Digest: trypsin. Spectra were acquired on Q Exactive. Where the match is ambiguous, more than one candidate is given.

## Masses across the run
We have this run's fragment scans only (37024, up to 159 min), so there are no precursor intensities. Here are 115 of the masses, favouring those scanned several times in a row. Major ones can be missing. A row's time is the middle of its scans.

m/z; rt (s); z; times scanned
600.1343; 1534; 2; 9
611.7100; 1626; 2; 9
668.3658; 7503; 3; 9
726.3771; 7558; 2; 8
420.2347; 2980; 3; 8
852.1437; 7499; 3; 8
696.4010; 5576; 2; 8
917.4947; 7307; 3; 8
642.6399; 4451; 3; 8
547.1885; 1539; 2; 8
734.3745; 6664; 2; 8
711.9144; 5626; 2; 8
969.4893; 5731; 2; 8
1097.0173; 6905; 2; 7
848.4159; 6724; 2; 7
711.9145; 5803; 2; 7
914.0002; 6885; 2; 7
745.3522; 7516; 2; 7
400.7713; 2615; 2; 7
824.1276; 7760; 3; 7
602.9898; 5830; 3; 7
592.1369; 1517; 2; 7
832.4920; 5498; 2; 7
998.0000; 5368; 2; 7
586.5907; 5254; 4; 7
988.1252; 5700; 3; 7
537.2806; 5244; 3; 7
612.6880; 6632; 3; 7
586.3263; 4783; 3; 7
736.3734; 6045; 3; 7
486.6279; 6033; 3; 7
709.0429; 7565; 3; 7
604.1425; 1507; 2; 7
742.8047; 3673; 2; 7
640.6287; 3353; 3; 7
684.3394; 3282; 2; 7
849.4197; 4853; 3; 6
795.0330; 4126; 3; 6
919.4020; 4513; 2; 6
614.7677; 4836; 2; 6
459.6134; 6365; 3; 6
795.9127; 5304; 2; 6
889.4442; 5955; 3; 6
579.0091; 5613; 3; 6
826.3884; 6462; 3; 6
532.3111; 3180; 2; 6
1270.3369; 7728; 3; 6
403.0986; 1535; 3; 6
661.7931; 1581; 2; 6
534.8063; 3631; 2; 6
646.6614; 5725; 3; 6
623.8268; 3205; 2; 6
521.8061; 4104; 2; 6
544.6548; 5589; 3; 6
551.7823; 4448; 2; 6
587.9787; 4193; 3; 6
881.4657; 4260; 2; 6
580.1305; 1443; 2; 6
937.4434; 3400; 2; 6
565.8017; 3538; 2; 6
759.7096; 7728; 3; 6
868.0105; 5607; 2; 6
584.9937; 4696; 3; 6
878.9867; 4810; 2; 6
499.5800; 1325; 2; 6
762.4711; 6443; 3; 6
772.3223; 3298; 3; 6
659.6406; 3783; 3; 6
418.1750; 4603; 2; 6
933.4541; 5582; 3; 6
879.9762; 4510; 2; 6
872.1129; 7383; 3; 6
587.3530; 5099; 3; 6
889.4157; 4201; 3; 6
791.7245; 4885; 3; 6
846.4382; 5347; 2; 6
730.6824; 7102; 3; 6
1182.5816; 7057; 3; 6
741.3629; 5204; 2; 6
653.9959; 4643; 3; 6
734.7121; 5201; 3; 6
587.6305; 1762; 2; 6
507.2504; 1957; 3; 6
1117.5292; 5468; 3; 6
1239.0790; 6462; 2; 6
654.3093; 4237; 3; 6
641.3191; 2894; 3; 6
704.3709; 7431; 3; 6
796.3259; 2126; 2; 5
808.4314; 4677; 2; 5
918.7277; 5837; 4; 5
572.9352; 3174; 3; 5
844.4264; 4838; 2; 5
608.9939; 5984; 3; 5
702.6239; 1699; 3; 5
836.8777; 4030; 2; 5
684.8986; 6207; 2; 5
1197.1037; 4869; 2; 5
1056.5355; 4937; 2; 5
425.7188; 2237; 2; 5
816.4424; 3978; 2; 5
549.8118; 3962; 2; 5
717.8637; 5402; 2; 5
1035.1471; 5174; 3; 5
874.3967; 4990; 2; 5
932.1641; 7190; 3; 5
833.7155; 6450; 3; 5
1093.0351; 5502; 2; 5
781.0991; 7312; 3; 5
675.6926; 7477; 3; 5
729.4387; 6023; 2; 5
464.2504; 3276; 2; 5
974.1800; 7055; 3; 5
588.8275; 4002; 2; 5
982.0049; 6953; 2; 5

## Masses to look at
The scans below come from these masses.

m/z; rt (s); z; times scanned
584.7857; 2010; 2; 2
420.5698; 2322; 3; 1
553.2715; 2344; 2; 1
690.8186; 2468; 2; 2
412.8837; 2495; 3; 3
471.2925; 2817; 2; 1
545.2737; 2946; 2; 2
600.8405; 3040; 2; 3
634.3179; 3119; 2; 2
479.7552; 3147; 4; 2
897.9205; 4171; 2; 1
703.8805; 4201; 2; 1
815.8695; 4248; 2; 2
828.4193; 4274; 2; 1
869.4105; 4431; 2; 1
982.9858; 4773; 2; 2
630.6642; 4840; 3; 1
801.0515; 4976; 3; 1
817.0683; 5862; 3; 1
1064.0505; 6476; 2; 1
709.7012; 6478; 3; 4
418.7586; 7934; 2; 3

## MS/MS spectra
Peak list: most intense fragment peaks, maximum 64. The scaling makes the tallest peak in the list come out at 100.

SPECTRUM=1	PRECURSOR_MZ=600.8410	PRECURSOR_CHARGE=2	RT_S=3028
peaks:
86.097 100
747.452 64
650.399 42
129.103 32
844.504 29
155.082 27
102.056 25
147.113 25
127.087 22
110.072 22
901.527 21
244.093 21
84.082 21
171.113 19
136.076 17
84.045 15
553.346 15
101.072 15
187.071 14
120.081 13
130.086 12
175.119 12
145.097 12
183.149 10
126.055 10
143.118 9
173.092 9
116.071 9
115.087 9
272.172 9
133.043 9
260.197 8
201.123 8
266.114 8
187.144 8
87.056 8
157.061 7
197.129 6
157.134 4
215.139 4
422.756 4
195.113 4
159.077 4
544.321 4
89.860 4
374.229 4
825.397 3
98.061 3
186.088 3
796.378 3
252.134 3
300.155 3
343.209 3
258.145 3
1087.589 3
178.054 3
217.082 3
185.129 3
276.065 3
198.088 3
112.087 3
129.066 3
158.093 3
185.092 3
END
Annotation: y1 +R (175.119); y2 +P (272.172); y3 +A (343.209); y5 +PL (553.346); y6 +P (650.399); y7 +P (747.452); y7 2+ (374.229); y8 +P (844.504); y8 2+ (422.756); y9 +G (901.527); y11 +GE (1087.589); b2 +LG (171.113); b3 +E (300.155); y1-NH3 (158.093); a2 (143.118); int. GP-CO (127.087); int. GP (155.082); int. LA-CO (157.134); int. GE-CO (159.077); int. LA (185.129); int. GE (187.071); int. PP (195.113); int. GEG (244.093); int. GPP (252.134); imm(E-H2O) (84.045); imm(L/I) (86.097); imm(E) (102.056); imm(R-NH3) (112.087)
ID: LGEGPPPPLAPR (secure)

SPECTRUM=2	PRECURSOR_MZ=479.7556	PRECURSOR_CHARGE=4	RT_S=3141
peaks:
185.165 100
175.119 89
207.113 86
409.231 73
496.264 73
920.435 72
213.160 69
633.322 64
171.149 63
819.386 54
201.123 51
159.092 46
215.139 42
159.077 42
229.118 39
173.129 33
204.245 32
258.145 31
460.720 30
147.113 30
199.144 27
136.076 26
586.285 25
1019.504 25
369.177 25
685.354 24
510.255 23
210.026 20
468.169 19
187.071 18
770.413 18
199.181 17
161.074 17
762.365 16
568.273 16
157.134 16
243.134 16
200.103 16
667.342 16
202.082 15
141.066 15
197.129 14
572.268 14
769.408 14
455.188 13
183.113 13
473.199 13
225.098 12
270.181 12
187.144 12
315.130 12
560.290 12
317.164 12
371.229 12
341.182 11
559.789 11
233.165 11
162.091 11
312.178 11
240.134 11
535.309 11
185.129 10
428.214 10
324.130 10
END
Annotation: y1 +R (175.119); y2 +H (312.178); y3 +P (409.231); y4 +S (496.264); y5 +H (633.322); y5 2+ (317.164); y6 +E (762.365); y7 +G (819.386); y8 +T (920.435); y8 2+ (460.720); y9 +V (1019.504); y9 2+ (510.255); y10 2+ +V (559.789); b2 +ID (229.118); b4 +AQ (428.214); b6 +TG (586.285); b7 +V (685.354); b6-H2O (568.273); b7-H2O (667.342); a2 (201.123); int. TG-H2O (141.066); int. TG (159.077); int. VV-CO (171.149); int. VL-CO (185.165); int. DA (187.071); int. VV (199.144); int. AQ (200.103); int. VL (213.160); int. HS (225.098); int. TGV-H2O (240.134); int. TGV (258.145); int. GVL (270.181); int. DAQ (315.130); int. GEH (324.130); int. TGVL (371.229); y10 2+ isotope (560.290)
ID: IDAQTGVLVVTGEHSPHR (secure)

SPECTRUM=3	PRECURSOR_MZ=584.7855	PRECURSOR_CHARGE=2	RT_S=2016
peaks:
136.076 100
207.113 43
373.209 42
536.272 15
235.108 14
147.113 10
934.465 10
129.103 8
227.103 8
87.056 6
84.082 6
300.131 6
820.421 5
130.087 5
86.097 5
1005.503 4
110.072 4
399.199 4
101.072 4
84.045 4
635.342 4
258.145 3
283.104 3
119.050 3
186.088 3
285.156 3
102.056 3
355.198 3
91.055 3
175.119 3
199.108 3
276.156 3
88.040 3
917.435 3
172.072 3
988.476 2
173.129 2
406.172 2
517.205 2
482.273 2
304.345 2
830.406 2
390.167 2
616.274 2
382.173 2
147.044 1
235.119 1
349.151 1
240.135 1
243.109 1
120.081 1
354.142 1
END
Annotation: y1 +K (147.113); y2 +E (276.156); y3 +P (373.209); y4 +Y (536.272); y5 +V (635.342); y7 +GQ (820.421); y8 +N (934.465); y9 +A (1005.503); b2 +YA (235.108); b3 +N (349.151); b4 +G (406.172); y1-H2O (129.103); y1-NH3 (130.087); y2-H2O (258.145); y3-H2O (355.198); y8-NH3 (917.435); y9-NH3 (988.476); b5-NH3 (517.205); b6-NH3 (616.274); a2 (207.113); int. NG (172.072); int. AN (186.088); int. PE-CO (199.108); int. PE (227.103); int. ANG (243.109); int. GQV (285.156); int. NGQ (300.131); int. YPE (390.167); int. NGQV (399.199); imm(E-H2O) (84.045); imm(K-NH3) (84.082); imm(N) (87.056); imm(Q) (101.072); imm(E) (102.056); imm(Y) (136.076)
ID: YANGQVYPEK (secure)

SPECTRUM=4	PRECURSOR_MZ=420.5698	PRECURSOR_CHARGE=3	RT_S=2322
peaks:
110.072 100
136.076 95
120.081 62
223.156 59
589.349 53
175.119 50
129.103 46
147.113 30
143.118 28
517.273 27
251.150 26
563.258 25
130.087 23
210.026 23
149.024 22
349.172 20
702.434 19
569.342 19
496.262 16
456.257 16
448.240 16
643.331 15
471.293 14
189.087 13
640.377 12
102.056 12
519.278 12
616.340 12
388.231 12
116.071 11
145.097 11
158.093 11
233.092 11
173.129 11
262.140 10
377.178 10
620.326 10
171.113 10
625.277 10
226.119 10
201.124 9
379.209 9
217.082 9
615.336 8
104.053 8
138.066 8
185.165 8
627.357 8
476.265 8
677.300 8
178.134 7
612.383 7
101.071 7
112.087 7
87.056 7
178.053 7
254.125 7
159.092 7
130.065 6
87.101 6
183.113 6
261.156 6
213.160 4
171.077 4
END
Annotation: y1 +K (147.113); y2 +D (262.140); y3 +S (349.172); y4 +V (448.240); y5 +A (519.278); y6 +T (620.326); b4 (456.257); b5 +L (569.342); b6 +A (640.377); y1-H2O (129.103); y1-NH3 (130.087); a6 (612.383); imm(E) (102.056); imm(R-NH3) (112.087)
ID: LRGELATAVSDK (probable)

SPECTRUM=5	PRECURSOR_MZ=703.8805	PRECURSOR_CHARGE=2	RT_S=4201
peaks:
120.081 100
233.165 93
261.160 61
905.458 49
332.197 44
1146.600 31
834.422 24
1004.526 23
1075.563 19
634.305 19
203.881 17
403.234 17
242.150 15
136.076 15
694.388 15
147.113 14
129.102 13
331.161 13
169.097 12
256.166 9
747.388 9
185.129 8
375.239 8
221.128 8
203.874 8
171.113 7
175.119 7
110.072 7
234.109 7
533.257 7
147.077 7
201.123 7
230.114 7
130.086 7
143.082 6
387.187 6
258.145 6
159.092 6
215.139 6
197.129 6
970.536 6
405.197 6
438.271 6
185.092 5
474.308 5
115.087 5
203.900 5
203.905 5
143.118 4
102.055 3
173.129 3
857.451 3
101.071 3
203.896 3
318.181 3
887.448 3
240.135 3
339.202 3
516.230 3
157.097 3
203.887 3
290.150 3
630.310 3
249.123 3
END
Annotation: y1 +K (147.113); y3 +EE (405.197); y4 +Q (533.257); y5 +T (634.305); y6 +L (747.388); y7 +S (834.422); y8 +A (905.458); y9 +V (1004.526); y10 +A (1075.563); y11 +A (1146.600); b2 +FL (261.160); b3 +A (332.197); b4 +A (403.234); y1-H2O (129.102); y1-NH3 (130.086); y2-H2O (258.145); y3-H2O (387.187); y4-NH3 (516.230); y8-H2O (887.448); a2 (233.165); a4 (375.239); int. AA-CO (115.087); int. AA (143.082); int. AV-CO (143.118); int. AV (171.113); int. SL-CO (173.129); int. LA (185.129); int. LT-H2O (197.129); int. SL (201.123); int. LT (215.139); int. TQ (230.114); int. AAV (242.150); int. LAA (256.166); imm(Q) (101.071); imm(E) (102.055); imm(F) (120.081)
ID: FLAAVASLTQEEK (secure)

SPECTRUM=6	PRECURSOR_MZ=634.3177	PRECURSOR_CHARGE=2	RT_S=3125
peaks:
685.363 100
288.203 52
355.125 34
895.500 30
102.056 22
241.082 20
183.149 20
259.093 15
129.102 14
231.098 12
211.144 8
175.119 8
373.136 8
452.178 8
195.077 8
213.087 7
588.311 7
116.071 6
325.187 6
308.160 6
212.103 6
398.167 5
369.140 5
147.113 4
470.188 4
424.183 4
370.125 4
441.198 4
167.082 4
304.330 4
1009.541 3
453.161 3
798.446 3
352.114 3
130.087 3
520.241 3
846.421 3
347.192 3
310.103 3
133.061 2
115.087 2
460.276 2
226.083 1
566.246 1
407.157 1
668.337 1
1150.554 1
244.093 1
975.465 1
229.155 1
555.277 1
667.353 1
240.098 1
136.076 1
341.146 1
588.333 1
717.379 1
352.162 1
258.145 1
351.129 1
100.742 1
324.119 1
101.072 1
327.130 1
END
Annotation: y1 +R (175.119); y2 +I (288.203); y6 (588.311); y7 +P (685.363); y8 +L (798.446); y9 +P (895.500); y10 +N (1009.541); b2 +EE (259.093); b3 +N (373.136); b4 +P (470.188); y7-H2O (667.353); y7-NH3 (668.337); b2-H2O (241.082); b3-H2O (355.125); b4-H2O (452.178); b4-NH3 (453.161); b5-NH3 (566.246); a1 (102.056); a2 (231.098); int. PL-CO (183.149); int. PL (211.144); int. NP (212.103); int. EN-H2O (226.083); int. EN (244.093); int. NPL (325.187); int. ENP (341.146); int. PGAGD (398.167)
ID: EENPLPGAGDIR (secure)

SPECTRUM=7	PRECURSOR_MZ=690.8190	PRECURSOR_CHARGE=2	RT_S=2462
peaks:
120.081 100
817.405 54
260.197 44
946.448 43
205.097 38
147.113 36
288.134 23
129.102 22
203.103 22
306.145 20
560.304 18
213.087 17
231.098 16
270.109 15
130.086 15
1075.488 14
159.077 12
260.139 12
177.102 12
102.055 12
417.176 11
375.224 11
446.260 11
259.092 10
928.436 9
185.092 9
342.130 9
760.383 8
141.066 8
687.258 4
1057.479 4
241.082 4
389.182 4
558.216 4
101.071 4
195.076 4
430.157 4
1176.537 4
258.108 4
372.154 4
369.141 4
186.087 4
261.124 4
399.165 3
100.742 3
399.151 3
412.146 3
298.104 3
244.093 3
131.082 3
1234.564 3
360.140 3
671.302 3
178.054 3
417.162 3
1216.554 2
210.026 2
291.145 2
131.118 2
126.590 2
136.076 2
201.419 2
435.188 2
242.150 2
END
Annotation: y1 +K (147.113); y2 +I (260.197); y3 +D (375.224); y4 +A (446.260); y5 +N (560.304); y7 +AE (760.383); y8 +G (817.405); y9 +E (946.448); y10 +E (1075.488); y11 +T (1176.537); b2 +FG (205.097); b3 +T (306.145); b4 +E (435.188); y1-H2O (129.102); y1-NH3 (130.086); y9-H2O (928.436); y10-H2O (1057.479); b3-H2O (288.134); b4-H2O (417.176); a2 (177.102); int. GT-CO (131.082); int. GT-H2O (141.066); int. GT (159.077); int. NA (186.087); int. TE-CO (203.103); int. TE-H2O (213.087); int. TE (231.098); int. EE-H2O (241.082); int. EN (244.093); int. EGA (258.108); int. EE (259.092); int. TEE-H2O (342.130); int. TEE (360.140); int. GAEN (372.154); int. GTEE (417.162); int. ENAD (430.157); imm(E) (102.055); imm(F) (120.081)
ID: FGTEEGAENADIK (secure)

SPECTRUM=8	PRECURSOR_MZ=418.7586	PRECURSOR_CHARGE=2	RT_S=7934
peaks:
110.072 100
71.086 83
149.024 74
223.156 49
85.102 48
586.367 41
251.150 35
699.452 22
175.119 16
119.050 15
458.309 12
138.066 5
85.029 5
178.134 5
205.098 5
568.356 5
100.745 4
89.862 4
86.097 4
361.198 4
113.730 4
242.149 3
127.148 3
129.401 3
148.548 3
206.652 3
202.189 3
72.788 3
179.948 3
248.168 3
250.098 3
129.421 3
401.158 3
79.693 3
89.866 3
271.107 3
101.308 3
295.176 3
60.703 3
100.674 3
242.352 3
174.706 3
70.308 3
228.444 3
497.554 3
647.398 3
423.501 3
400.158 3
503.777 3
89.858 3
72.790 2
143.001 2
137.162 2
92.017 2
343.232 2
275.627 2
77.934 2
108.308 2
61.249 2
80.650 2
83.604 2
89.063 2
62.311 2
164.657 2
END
Annotation: no assignments
ID: no confident match

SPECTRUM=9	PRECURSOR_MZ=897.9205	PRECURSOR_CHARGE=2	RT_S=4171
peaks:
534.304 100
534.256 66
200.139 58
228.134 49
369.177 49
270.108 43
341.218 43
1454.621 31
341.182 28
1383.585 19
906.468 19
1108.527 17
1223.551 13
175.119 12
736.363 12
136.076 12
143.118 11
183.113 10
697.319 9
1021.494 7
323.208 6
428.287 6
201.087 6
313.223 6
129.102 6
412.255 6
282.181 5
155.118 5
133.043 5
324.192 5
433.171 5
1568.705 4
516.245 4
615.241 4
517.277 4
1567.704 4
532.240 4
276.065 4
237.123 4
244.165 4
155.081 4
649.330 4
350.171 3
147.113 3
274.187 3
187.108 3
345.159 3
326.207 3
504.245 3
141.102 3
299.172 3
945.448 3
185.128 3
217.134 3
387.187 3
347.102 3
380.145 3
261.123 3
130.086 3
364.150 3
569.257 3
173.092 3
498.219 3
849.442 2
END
Annotation: y1 +R (175.119); y2 +V (274.187); y4 +PY (534.304); y5 +D (649.330); y6 +S (736.363); y7 +L (849.442); y8 +G (906.468); y9 +D (1021.494); y10 +S (1108.527); y11 +D (1223.551); y12 +C(+57.02) (1383.585); y13 +A (1454.621); y14 +L (1567.704); b2 +NL (228.134); b3 +L (341.218); b4 +A (412.255); y4-NH3 (517.277); b3-H2O (323.208); b3-NH3 (324.192); a2 (200.139); a3 (313.223); int. LA (185.128); int. PY (261.123); int. C(+57.02)D (276.065); int. LAC(+57.02) (345.159); int. AC(+57.02)D (347.102); imm(C(cam)) (133.043); imm(Y) (136.076); y14 isotope (1568.705)
ID: NLLAC(+57.02)DSDGLSDPYVR (secure)

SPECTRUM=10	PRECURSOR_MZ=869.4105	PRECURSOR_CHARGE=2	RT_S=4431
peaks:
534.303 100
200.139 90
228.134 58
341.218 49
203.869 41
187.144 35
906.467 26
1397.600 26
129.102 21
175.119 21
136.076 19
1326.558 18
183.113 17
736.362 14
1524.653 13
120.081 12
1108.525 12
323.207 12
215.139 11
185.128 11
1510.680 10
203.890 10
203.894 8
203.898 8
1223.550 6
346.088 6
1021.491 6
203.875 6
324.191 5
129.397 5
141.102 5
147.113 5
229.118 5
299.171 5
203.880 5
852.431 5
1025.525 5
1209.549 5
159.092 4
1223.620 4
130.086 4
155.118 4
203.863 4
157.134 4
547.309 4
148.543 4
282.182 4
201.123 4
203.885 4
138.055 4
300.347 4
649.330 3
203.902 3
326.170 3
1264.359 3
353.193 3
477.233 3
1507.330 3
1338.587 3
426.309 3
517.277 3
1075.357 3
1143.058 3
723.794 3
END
Relative to scan 9, this peptide measures about 57.02 Da lighter. Recurring here: that scan's y1, y4, y5, y6, y8, y9, y10 and y11. Shifted by that mass: that scan's y12 to 1326.558, y13 to 1397.600, y14 to 1510.680.
Annotation: y1 +R (175.119); y4 +PYV (534.303); y5 +D (649.330); y6 +S (736.362); y8 +GL (906.467); y9 +D (1021.491); y10 +S (1108.525); y11 +D (1223.550); y12 +C (1326.558); y13 +A (1397.600); y14 +L (1510.680); b2 +NL (228.134); b3 +L (341.218); y4-NH3 (517.277); b3-H2O (323.207); b3-NH3 (324.191); a2 (200.139); int. LA-CO (157.134); int. LS-H2O (183.113); int. LA (185.128); int. LS (201.123); imm(Y) (136.076)
ID: NLLACDSDGLSDPYVR (secure)

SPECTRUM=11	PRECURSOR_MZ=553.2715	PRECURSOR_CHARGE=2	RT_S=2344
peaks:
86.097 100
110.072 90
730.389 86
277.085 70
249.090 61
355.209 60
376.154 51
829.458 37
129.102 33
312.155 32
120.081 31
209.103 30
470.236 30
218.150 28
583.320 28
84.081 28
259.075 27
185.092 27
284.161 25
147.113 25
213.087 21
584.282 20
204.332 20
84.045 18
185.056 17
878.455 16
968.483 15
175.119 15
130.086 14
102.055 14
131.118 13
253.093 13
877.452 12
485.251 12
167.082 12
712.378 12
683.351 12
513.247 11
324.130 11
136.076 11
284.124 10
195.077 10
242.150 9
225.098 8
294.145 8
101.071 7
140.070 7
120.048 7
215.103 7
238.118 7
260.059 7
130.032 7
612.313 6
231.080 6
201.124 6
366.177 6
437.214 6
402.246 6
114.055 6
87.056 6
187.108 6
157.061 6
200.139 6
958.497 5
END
Annotation: y1 +K (147.113); y2 +A (218.150); y3 +H (355.209); y4 +D (470.236); y5 +L (583.320); y6 +F (730.389); y7 +V (829.458); y8 +E (958.497); b2 +M(+15.99)E (277.085); b3 +V (376.154); y1-H2O (129.102); y1-NH3 (130.086); y2-H2O (200.139); y2-NH3 (201.124); y6-H2O (712.378); b2-CH4SO (213.087); b2-H2O (259.075); b3-CH4SO (312.155); a1 (120.048); a2 (249.090); int. HA (209.103); int. DH-CO (225.098); int. DH (253.093); int. DHA (324.130); int. LDH (366.177); int. LDHA (437.214); int. FLDH (513.247); imm(E-H2O) (84.045); imm(K-NH3) (84.081); imm(L/I) (86.097); imm(E) (102.055); imm(H) (110.072); imm(F) (120.081)
ID: M(+15.99)EVFLDHAK (secure)

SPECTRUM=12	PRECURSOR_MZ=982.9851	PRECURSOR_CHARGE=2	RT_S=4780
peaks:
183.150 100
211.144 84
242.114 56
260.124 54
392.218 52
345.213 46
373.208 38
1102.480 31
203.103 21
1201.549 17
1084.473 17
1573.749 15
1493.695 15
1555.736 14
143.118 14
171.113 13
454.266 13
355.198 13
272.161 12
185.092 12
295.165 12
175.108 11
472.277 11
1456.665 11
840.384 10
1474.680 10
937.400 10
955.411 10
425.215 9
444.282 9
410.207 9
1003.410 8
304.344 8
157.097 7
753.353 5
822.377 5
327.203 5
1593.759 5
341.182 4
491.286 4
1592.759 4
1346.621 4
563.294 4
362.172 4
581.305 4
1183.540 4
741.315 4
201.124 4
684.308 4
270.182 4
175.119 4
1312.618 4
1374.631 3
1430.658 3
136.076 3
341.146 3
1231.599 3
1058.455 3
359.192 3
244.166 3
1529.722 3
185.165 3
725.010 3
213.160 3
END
Annotation: y2 +IY (295.165); y3 +P (392.218); y4 +V (491.286); y12 (1231.599); y13 +D (1346.621); y14 +F (1493.695); y15 +V (1592.759); b2 +TT (203.103); b3 +G (260.124); b4 +I (373.208); b5 +V (472.277); b15 (1474.680); b16 +V (1573.749); b2-H2O (185.092); b3-H2O (242.114); b4-H2O (355.198); b5-H2O (454.266); b15-H2O (1456.665); b16-H2O (1555.736); a2 (175.108); a4 (345.213); a5 (444.282); int. GI-CO (143.118); int. GV (157.097); int. GI (171.113); int. PI-CO (183.150); int. IV-CO (185.165); int. TV (201.124); int. PI (211.144); int. IV (213.160); int. GIV (270.182); int. TGI (272.161); int. VFD (362.172); int. VSHT (425.215); imm(Y) (136.076); y15 isotope (1593.759)
ID: TTGIVFDSGDGVSHTVPIY (secure)

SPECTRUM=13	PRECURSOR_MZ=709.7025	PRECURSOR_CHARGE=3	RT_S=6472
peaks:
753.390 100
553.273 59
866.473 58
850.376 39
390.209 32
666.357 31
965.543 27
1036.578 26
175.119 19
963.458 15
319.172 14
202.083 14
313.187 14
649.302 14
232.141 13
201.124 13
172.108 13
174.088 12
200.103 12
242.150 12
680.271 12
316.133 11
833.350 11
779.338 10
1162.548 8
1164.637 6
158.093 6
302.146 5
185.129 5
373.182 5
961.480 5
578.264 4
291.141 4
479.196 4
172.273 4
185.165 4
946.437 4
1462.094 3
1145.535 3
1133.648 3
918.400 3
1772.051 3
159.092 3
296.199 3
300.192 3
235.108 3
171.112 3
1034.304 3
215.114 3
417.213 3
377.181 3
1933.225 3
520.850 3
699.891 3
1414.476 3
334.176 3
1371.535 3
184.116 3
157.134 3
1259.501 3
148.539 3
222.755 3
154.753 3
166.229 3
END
Annotation: y1 +R (175.119); y2 +G (232.141); y3 +S (319.172); y4 +A (390.209); y5 +Y (553.273); y6 +L (666.357); y7 +S (753.390); y8 +L (866.473); y9 +V (965.543); y10 +A (1036.578); y11 +Q (1164.637); b2 +NS (202.083); b6 (680.271); b7 +V (779.338); b8 +A (850.376); b9 +I (963.458); b11 +QA (1162.548); y1-NH3 (158.093); y2-NH3 (215.114); y3-NH3 (302.146); y4-NH3 (373.182); b8-NH3 (833.350); b9-NH3 (946.437); b11-NH3 (1145.535); a2 (174.088); int. AI-CO (157.134); int. VA (171.112); int. QA-CO (172.108); int. AI (185.129); int. QA (200.103); int. LS (201.124); int. YA (235.108); int. IQ (242.150); int. VLS (300.192); int. AIQ (313.187); int. PAM(+15.99) (316.133); int. YVA (334.176); int. PAM(+15.99)Y (479.196); int. PAM(+15.99)YV (578.264); int. PAM(+15.99)YVA (649.302)
ID: NSPAM(+15.99)YVAIQAVLSLYASGR (probable); alternatively NSP(+15.99)AMYVAIQAVLSLYASGR (outside chance)

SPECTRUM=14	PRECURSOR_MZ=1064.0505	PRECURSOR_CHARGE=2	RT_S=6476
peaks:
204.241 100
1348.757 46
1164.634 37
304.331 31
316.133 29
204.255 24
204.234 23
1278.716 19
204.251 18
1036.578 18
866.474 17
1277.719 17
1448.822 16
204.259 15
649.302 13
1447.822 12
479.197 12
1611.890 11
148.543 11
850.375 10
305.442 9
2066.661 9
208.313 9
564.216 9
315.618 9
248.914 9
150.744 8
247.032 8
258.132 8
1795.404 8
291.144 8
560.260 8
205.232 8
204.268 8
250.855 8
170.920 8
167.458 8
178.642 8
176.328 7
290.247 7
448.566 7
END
Same neutral mass as scan 13, at another charge and at about the same time. The peaks in common include scan 13's b8, y8, y10 and y11.
Annotation: y8 (866.474); y10 +AV (1036.578); y11 +Q (1164.634); y12 +I (1277.719); y13 +A (1348.757); y14 +V (1447.822); b8 (850.375); int. PAM(+15.99) (316.133); int. PAM(+15.99)Y (479.197); int. PAM(+15.99)YVA (649.302); y12 isotope (1278.716); y14 isotope (1448.822)
ID: NSPAM(+15.99)YVAIQAVLSLYASGR (favoured); alternatively NSP(+15.99)AMYVAIQAVLSLYASGR (outside chance)

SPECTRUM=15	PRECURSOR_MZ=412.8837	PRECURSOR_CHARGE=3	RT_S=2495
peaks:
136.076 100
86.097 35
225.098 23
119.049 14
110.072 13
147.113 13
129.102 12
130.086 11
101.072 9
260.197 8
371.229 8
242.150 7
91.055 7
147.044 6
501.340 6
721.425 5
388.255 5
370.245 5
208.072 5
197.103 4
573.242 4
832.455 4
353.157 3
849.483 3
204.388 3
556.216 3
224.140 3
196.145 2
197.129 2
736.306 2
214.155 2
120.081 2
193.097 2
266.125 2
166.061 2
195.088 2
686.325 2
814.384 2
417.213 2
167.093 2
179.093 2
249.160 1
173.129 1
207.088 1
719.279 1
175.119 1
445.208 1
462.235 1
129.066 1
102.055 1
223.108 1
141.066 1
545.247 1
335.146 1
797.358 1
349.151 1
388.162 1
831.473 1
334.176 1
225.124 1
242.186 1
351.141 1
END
Annotation: y1 +K (147.113); y2 +I (260.197); y3 +Q (388.255); y4 +I (501.340); y6 +GY (721.425); y7 +Q (849.483); b3 +YSH (388.162); b5 +QG (573.242); b6 +Y (736.306); y1-H2O (129.102); y1-NH3 (130.086); y2-H2O (242.186); y3-H2O (370.245); y3-NH3 (371.229); y7-NH3 (832.455); b5-NH3 (556.216); b6-NH3 (719.279); a2 (223.108); a5 (545.247); int. SH-CO (197.103); int. SH-H2O (207.088); int. IQ-CO (214.155); int. SH (225.098); int. IQ (242.150); int. HQ (266.125); int. GYI (334.176); int. SHQ-H2O (335.146); int. QGY (349.151); int. SHQ (353.157); int. QGYI (462.235); imm(L/I) (86.097); imm(Q) (101.072); imm(H) (110.072); imm(Y) (136.076)
ID: YSHQGYIQIK (secure)

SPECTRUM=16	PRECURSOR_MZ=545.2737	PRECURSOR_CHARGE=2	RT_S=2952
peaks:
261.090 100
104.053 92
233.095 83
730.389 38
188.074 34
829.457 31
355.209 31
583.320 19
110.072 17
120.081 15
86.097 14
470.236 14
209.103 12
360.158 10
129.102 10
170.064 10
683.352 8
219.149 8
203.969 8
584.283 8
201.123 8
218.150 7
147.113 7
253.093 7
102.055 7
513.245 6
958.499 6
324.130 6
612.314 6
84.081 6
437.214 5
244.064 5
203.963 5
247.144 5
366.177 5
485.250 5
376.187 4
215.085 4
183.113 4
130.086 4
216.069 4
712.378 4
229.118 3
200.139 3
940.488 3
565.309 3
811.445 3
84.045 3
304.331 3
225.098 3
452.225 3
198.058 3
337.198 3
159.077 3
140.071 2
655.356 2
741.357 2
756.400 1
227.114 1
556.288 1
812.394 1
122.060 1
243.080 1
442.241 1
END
Relative to scan 11, this peptide measures about 16.00 Da lighter. Recurring here: that scan's y1, y2, y3, y4, y5, y6, y7 and y8. Shifted by that mass: scan 11's b2 to 261.090, b3 to 360.158.
Annotation: y1 +K (147.113); y2 +A (218.150); y3 +H (355.209); y4 +D (470.236); y5 +L (583.320); y6 +F (730.389); y7 +V (829.457); y8 +E (958.499); b2 +ME (261.090); b3 +V (360.158); y1-H2O (129.102); y1-NH3 (130.086); y2-H2O (200.139); y2-NH3 (201.123); y3-H2O (337.198); y4-H2O (452.225); y5-H2O (565.309); y6-H2O (712.378); y7-H2O (811.445); y8-H2O (940.488); b2-H2O (243.080); a2 (233.095); int. HA (209.103); int. VF-CO (219.149); int. DH-CO (225.098); int. EV (229.118); int. VF (247.144); int. DH (253.093); int. DHA (324.130); int. LDH (366.177); int. EVF (376.187); int. LDHA (437.214); int. FLDH (513.245); imm(E-H2O) (84.045); imm(K-NH3) (84.081); imm(L/I) (86.097); imm(E) (102.055); imm(M) (104.053); imm(H) (110.072); imm(F) (120.081)
ID: MEVFLDHAK (secure)

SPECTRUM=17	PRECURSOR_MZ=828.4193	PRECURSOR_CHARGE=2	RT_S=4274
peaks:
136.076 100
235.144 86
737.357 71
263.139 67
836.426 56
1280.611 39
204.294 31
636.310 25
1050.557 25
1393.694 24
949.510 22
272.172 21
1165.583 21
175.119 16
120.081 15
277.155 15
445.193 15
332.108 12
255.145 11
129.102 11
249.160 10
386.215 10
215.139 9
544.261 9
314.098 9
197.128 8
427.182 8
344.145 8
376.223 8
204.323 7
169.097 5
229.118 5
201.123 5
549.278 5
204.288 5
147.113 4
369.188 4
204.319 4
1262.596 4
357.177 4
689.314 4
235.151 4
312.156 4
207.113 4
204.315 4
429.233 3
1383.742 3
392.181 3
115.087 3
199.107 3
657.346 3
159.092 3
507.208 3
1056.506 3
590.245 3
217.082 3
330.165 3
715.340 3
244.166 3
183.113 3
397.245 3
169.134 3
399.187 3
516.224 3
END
Annotation: no assignments
ID: unassigned

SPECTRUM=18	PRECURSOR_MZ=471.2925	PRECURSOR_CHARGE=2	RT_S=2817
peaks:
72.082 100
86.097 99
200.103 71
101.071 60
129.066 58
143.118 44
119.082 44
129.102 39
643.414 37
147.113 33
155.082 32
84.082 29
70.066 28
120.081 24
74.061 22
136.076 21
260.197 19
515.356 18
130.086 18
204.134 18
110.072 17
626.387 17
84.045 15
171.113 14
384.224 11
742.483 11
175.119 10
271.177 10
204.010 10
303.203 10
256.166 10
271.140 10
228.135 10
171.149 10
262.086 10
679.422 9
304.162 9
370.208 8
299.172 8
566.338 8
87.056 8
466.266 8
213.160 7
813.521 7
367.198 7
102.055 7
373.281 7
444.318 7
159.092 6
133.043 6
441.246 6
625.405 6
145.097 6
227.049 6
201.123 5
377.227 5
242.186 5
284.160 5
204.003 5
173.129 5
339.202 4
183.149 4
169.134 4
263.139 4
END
Annotation: y1 +K (147.113); y2 +L (260.197); y3 +I (373.281); y4 +A (444.318); y5 +A (515.356); y6 +Q (643.414); y7 +V (742.483); y8 +A (813.521); b2 +GA (129.066); b3 +A (200.103); b4 +V (299.172); y1-H2O (129.102); y1-NH3 (130.086); y2-H2O (242.186); y6-NH3 (626.387); a2 (101.071); a4 (271.177); int. AV-CO (143.118); int. AV (171.113); int. VQ (228.135); int. AAI (256.166); int. QAA (271.140); int. AAVQ (370.208); int. QAAI (384.224); imm(V) (72.082); imm(Q-NH3) (84.045); imm(K-NH3) (84.082); imm(L/I) (86.097)
ID: GAAVQAAILK (secure)

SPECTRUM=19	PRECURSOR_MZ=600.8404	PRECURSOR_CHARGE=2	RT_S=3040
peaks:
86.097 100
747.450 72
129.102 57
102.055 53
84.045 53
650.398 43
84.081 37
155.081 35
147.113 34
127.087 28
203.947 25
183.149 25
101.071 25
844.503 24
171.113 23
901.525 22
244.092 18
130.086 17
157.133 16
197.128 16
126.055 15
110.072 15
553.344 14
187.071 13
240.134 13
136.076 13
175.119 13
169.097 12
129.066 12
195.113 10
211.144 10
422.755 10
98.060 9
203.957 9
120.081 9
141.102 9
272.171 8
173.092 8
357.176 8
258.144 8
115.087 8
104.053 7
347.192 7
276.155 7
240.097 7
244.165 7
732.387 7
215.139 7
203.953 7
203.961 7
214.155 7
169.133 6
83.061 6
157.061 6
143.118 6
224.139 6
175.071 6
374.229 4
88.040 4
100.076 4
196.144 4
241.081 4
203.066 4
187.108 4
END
The same precursor as scan 1 and at about the same time. Recurring here: scan 1's y2, y5, y6, y7, y7 2+, y8, y8 2+ and y9.
Annotation: y1 +R (175.119); y2 +P (272.171); y5 +PLA (553.344); y6 +P (650.398); y7 +P (747.450); y7 2+ (374.229); y8 +P (844.503); y8 2+ (422.755); y9 +G (901.525); b2 +LG (171.113); b4 +EG (357.176); a2 (143.118); int. GEG (244.092); imm(E-H2O) (84.045); imm(L/I) (86.097); imm(E) (102.055)
ID: LGEGPPPPLAPR (secure)

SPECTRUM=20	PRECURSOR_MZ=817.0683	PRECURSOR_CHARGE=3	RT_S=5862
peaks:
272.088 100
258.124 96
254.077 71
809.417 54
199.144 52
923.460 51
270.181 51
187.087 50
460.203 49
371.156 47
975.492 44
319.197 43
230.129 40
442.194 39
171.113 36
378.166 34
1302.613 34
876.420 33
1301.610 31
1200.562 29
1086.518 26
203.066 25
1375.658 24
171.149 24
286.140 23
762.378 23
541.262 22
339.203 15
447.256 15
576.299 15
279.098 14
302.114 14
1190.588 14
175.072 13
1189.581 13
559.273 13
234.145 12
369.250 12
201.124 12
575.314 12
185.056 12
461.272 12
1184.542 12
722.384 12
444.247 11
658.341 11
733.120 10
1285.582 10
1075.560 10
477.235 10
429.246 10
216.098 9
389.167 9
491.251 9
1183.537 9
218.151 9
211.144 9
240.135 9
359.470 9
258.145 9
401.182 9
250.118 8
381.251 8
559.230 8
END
Annotation: y2 +AK (218.151); y3 +T (319.197); y4 +Q (447.256); y5 +Q (575.314); y6 +F (722.384); y7 +S (809.417); y8 +N (923.460); y9 +Y (1086.518); y10 +N (1200.562); y11 +T (1301.610); b2 +DS (203.066); b4 +SV (389.167); b5 +A (460.203); b6 +V (559.273); b7 +V (658.341); y2-NH3 (201.124); y4-H2O (429.246); y10-NH3 (1183.537); b2-H2O (185.056); b3-H2O (272.088); b4-H2O (371.156); b5-H2O (442.194); b6-H2O (541.262); a2 (175.072); int. VA (171.113); int. VV-CO (171.149); int. VV (199.144); int. TN (216.098); int. SVA-H2O (240.135); int. SVA (258.145); int. VAV (270.181); int. YD (279.098); int. VAVV (369.250); int. VYD (378.166); int. VVYD (477.235); int. VYDI (491.251); y10-NH3 isotope (1184.542); y11 isotope (1302.613)
ID: DSSVAVVVYDITNYNSFQQTAK (secure)

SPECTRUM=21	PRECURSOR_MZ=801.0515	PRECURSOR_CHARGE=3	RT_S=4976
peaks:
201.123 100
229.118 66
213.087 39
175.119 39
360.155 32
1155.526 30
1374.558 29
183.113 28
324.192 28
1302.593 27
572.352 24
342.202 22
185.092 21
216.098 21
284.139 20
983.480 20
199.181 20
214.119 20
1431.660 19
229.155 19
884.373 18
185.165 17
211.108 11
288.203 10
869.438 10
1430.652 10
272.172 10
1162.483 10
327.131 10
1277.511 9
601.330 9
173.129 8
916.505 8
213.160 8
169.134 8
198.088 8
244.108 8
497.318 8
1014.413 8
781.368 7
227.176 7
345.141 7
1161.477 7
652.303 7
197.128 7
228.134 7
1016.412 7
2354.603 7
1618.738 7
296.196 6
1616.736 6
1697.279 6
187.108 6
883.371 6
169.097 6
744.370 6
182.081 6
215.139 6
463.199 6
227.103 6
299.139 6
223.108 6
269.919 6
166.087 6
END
Annotation: no assignments
ID: not identified

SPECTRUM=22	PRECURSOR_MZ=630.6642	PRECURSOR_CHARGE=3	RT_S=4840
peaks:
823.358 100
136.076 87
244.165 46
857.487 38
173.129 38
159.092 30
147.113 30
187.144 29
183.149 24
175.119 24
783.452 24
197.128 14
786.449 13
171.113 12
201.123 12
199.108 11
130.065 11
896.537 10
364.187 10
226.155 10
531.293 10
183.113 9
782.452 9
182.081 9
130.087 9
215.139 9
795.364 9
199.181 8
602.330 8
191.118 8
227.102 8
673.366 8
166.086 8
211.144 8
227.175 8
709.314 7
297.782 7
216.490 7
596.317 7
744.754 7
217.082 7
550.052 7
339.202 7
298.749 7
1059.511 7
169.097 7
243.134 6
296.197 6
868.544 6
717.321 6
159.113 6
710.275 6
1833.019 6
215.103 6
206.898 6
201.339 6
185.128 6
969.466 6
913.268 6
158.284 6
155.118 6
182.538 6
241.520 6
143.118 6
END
Annotation: y1 +K (147.113); y2 +P (244.165); y4 +TW (531.293); y5 +A (602.330); y6 +A (673.366); y7 +I (786.449); y8 +A (857.487); b6 (709.314); b7 +N (823.358); y1-NH3 (130.087); y2-H2O (226.155); a7 (795.364); imm(W) (159.092)
ID: IVHDEDNPLAIAATWPK (secure)

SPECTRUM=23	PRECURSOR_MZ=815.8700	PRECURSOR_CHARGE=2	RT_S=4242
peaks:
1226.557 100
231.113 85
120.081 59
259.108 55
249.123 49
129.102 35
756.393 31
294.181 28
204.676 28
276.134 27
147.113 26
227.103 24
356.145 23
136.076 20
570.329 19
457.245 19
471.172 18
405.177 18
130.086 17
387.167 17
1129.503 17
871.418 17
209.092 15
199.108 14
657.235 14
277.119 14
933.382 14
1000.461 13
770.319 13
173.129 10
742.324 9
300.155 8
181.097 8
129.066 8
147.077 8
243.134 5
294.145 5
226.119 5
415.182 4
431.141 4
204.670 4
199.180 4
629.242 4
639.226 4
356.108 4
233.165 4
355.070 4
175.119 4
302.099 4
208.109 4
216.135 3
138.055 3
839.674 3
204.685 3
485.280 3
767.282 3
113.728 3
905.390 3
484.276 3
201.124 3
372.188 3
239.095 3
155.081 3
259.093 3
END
Annotation: y1 +K (147.113); y2 +F (294.181); y3 +Y (457.245); y4 +L (570.329); y6 +GE (756.393); y7 +D (871.418); y8 +E (1000.461); y9 +E (1129.503); y10 +P (1226.557); b2 +EF (277.119); b3 +Q (405.177); y1-H2O (129.102); y1-NH3 (130.086); b2-H2O (259.108); b3-H2O (387.167); a2 (249.123); int. PE-CO (199.108); int. PE-H2O (209.092); int. QP (226.119); int. PE (227.103); int. EL (243.134); int. EE (259.093); int. FQ (276.134); int. GEL (300.155); int. EDG (302.099); int. PEE (356.145); int. DGEL (415.182); int. EEDG (431.141); int. PEED (471.172); int. PEEDGE (657.235); imm(F) (120.081); imm(Y) (136.076)
ID: EFQPEEDGELYFK (secure)

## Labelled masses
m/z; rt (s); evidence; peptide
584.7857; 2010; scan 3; YANGQVYPEK
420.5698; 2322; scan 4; LRGELATAVSDK
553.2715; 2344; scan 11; M(+15.99)EVFLDHAK
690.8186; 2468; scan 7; FGTEEGAENADIK
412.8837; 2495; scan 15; YSHQGYIQIK
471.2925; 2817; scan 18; GAAVQAAILK
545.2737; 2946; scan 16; MEVFLDHAK
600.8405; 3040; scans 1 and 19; LGEGPPPPLAPR
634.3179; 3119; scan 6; EENPLPGAGDIR
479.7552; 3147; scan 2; IDAQTGVLVVTGEHSPHR
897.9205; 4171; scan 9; NLLAC(+57.02)DSDGLSDPYVR
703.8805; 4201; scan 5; FLAAVASLTQEEK
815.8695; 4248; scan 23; EFQPEEDGELYFK
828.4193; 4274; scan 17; unknown
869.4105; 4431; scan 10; NLLACDSDGLSDPYVR
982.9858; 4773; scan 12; TTGIVFDSGDGVSHTVPIY
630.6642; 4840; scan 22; IVHDEDNPLAIAATWPK
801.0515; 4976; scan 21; unknown
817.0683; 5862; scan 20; DSSVAVVVYDITNYNSFQQTAK
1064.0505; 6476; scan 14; NSPAM(+15.99)YVAIQAVLSLYASGR (site uncertain)
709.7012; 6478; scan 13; NSPAM(+15.99)YVAIQAVLSLYASGR (site uncertain)
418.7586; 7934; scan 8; unknown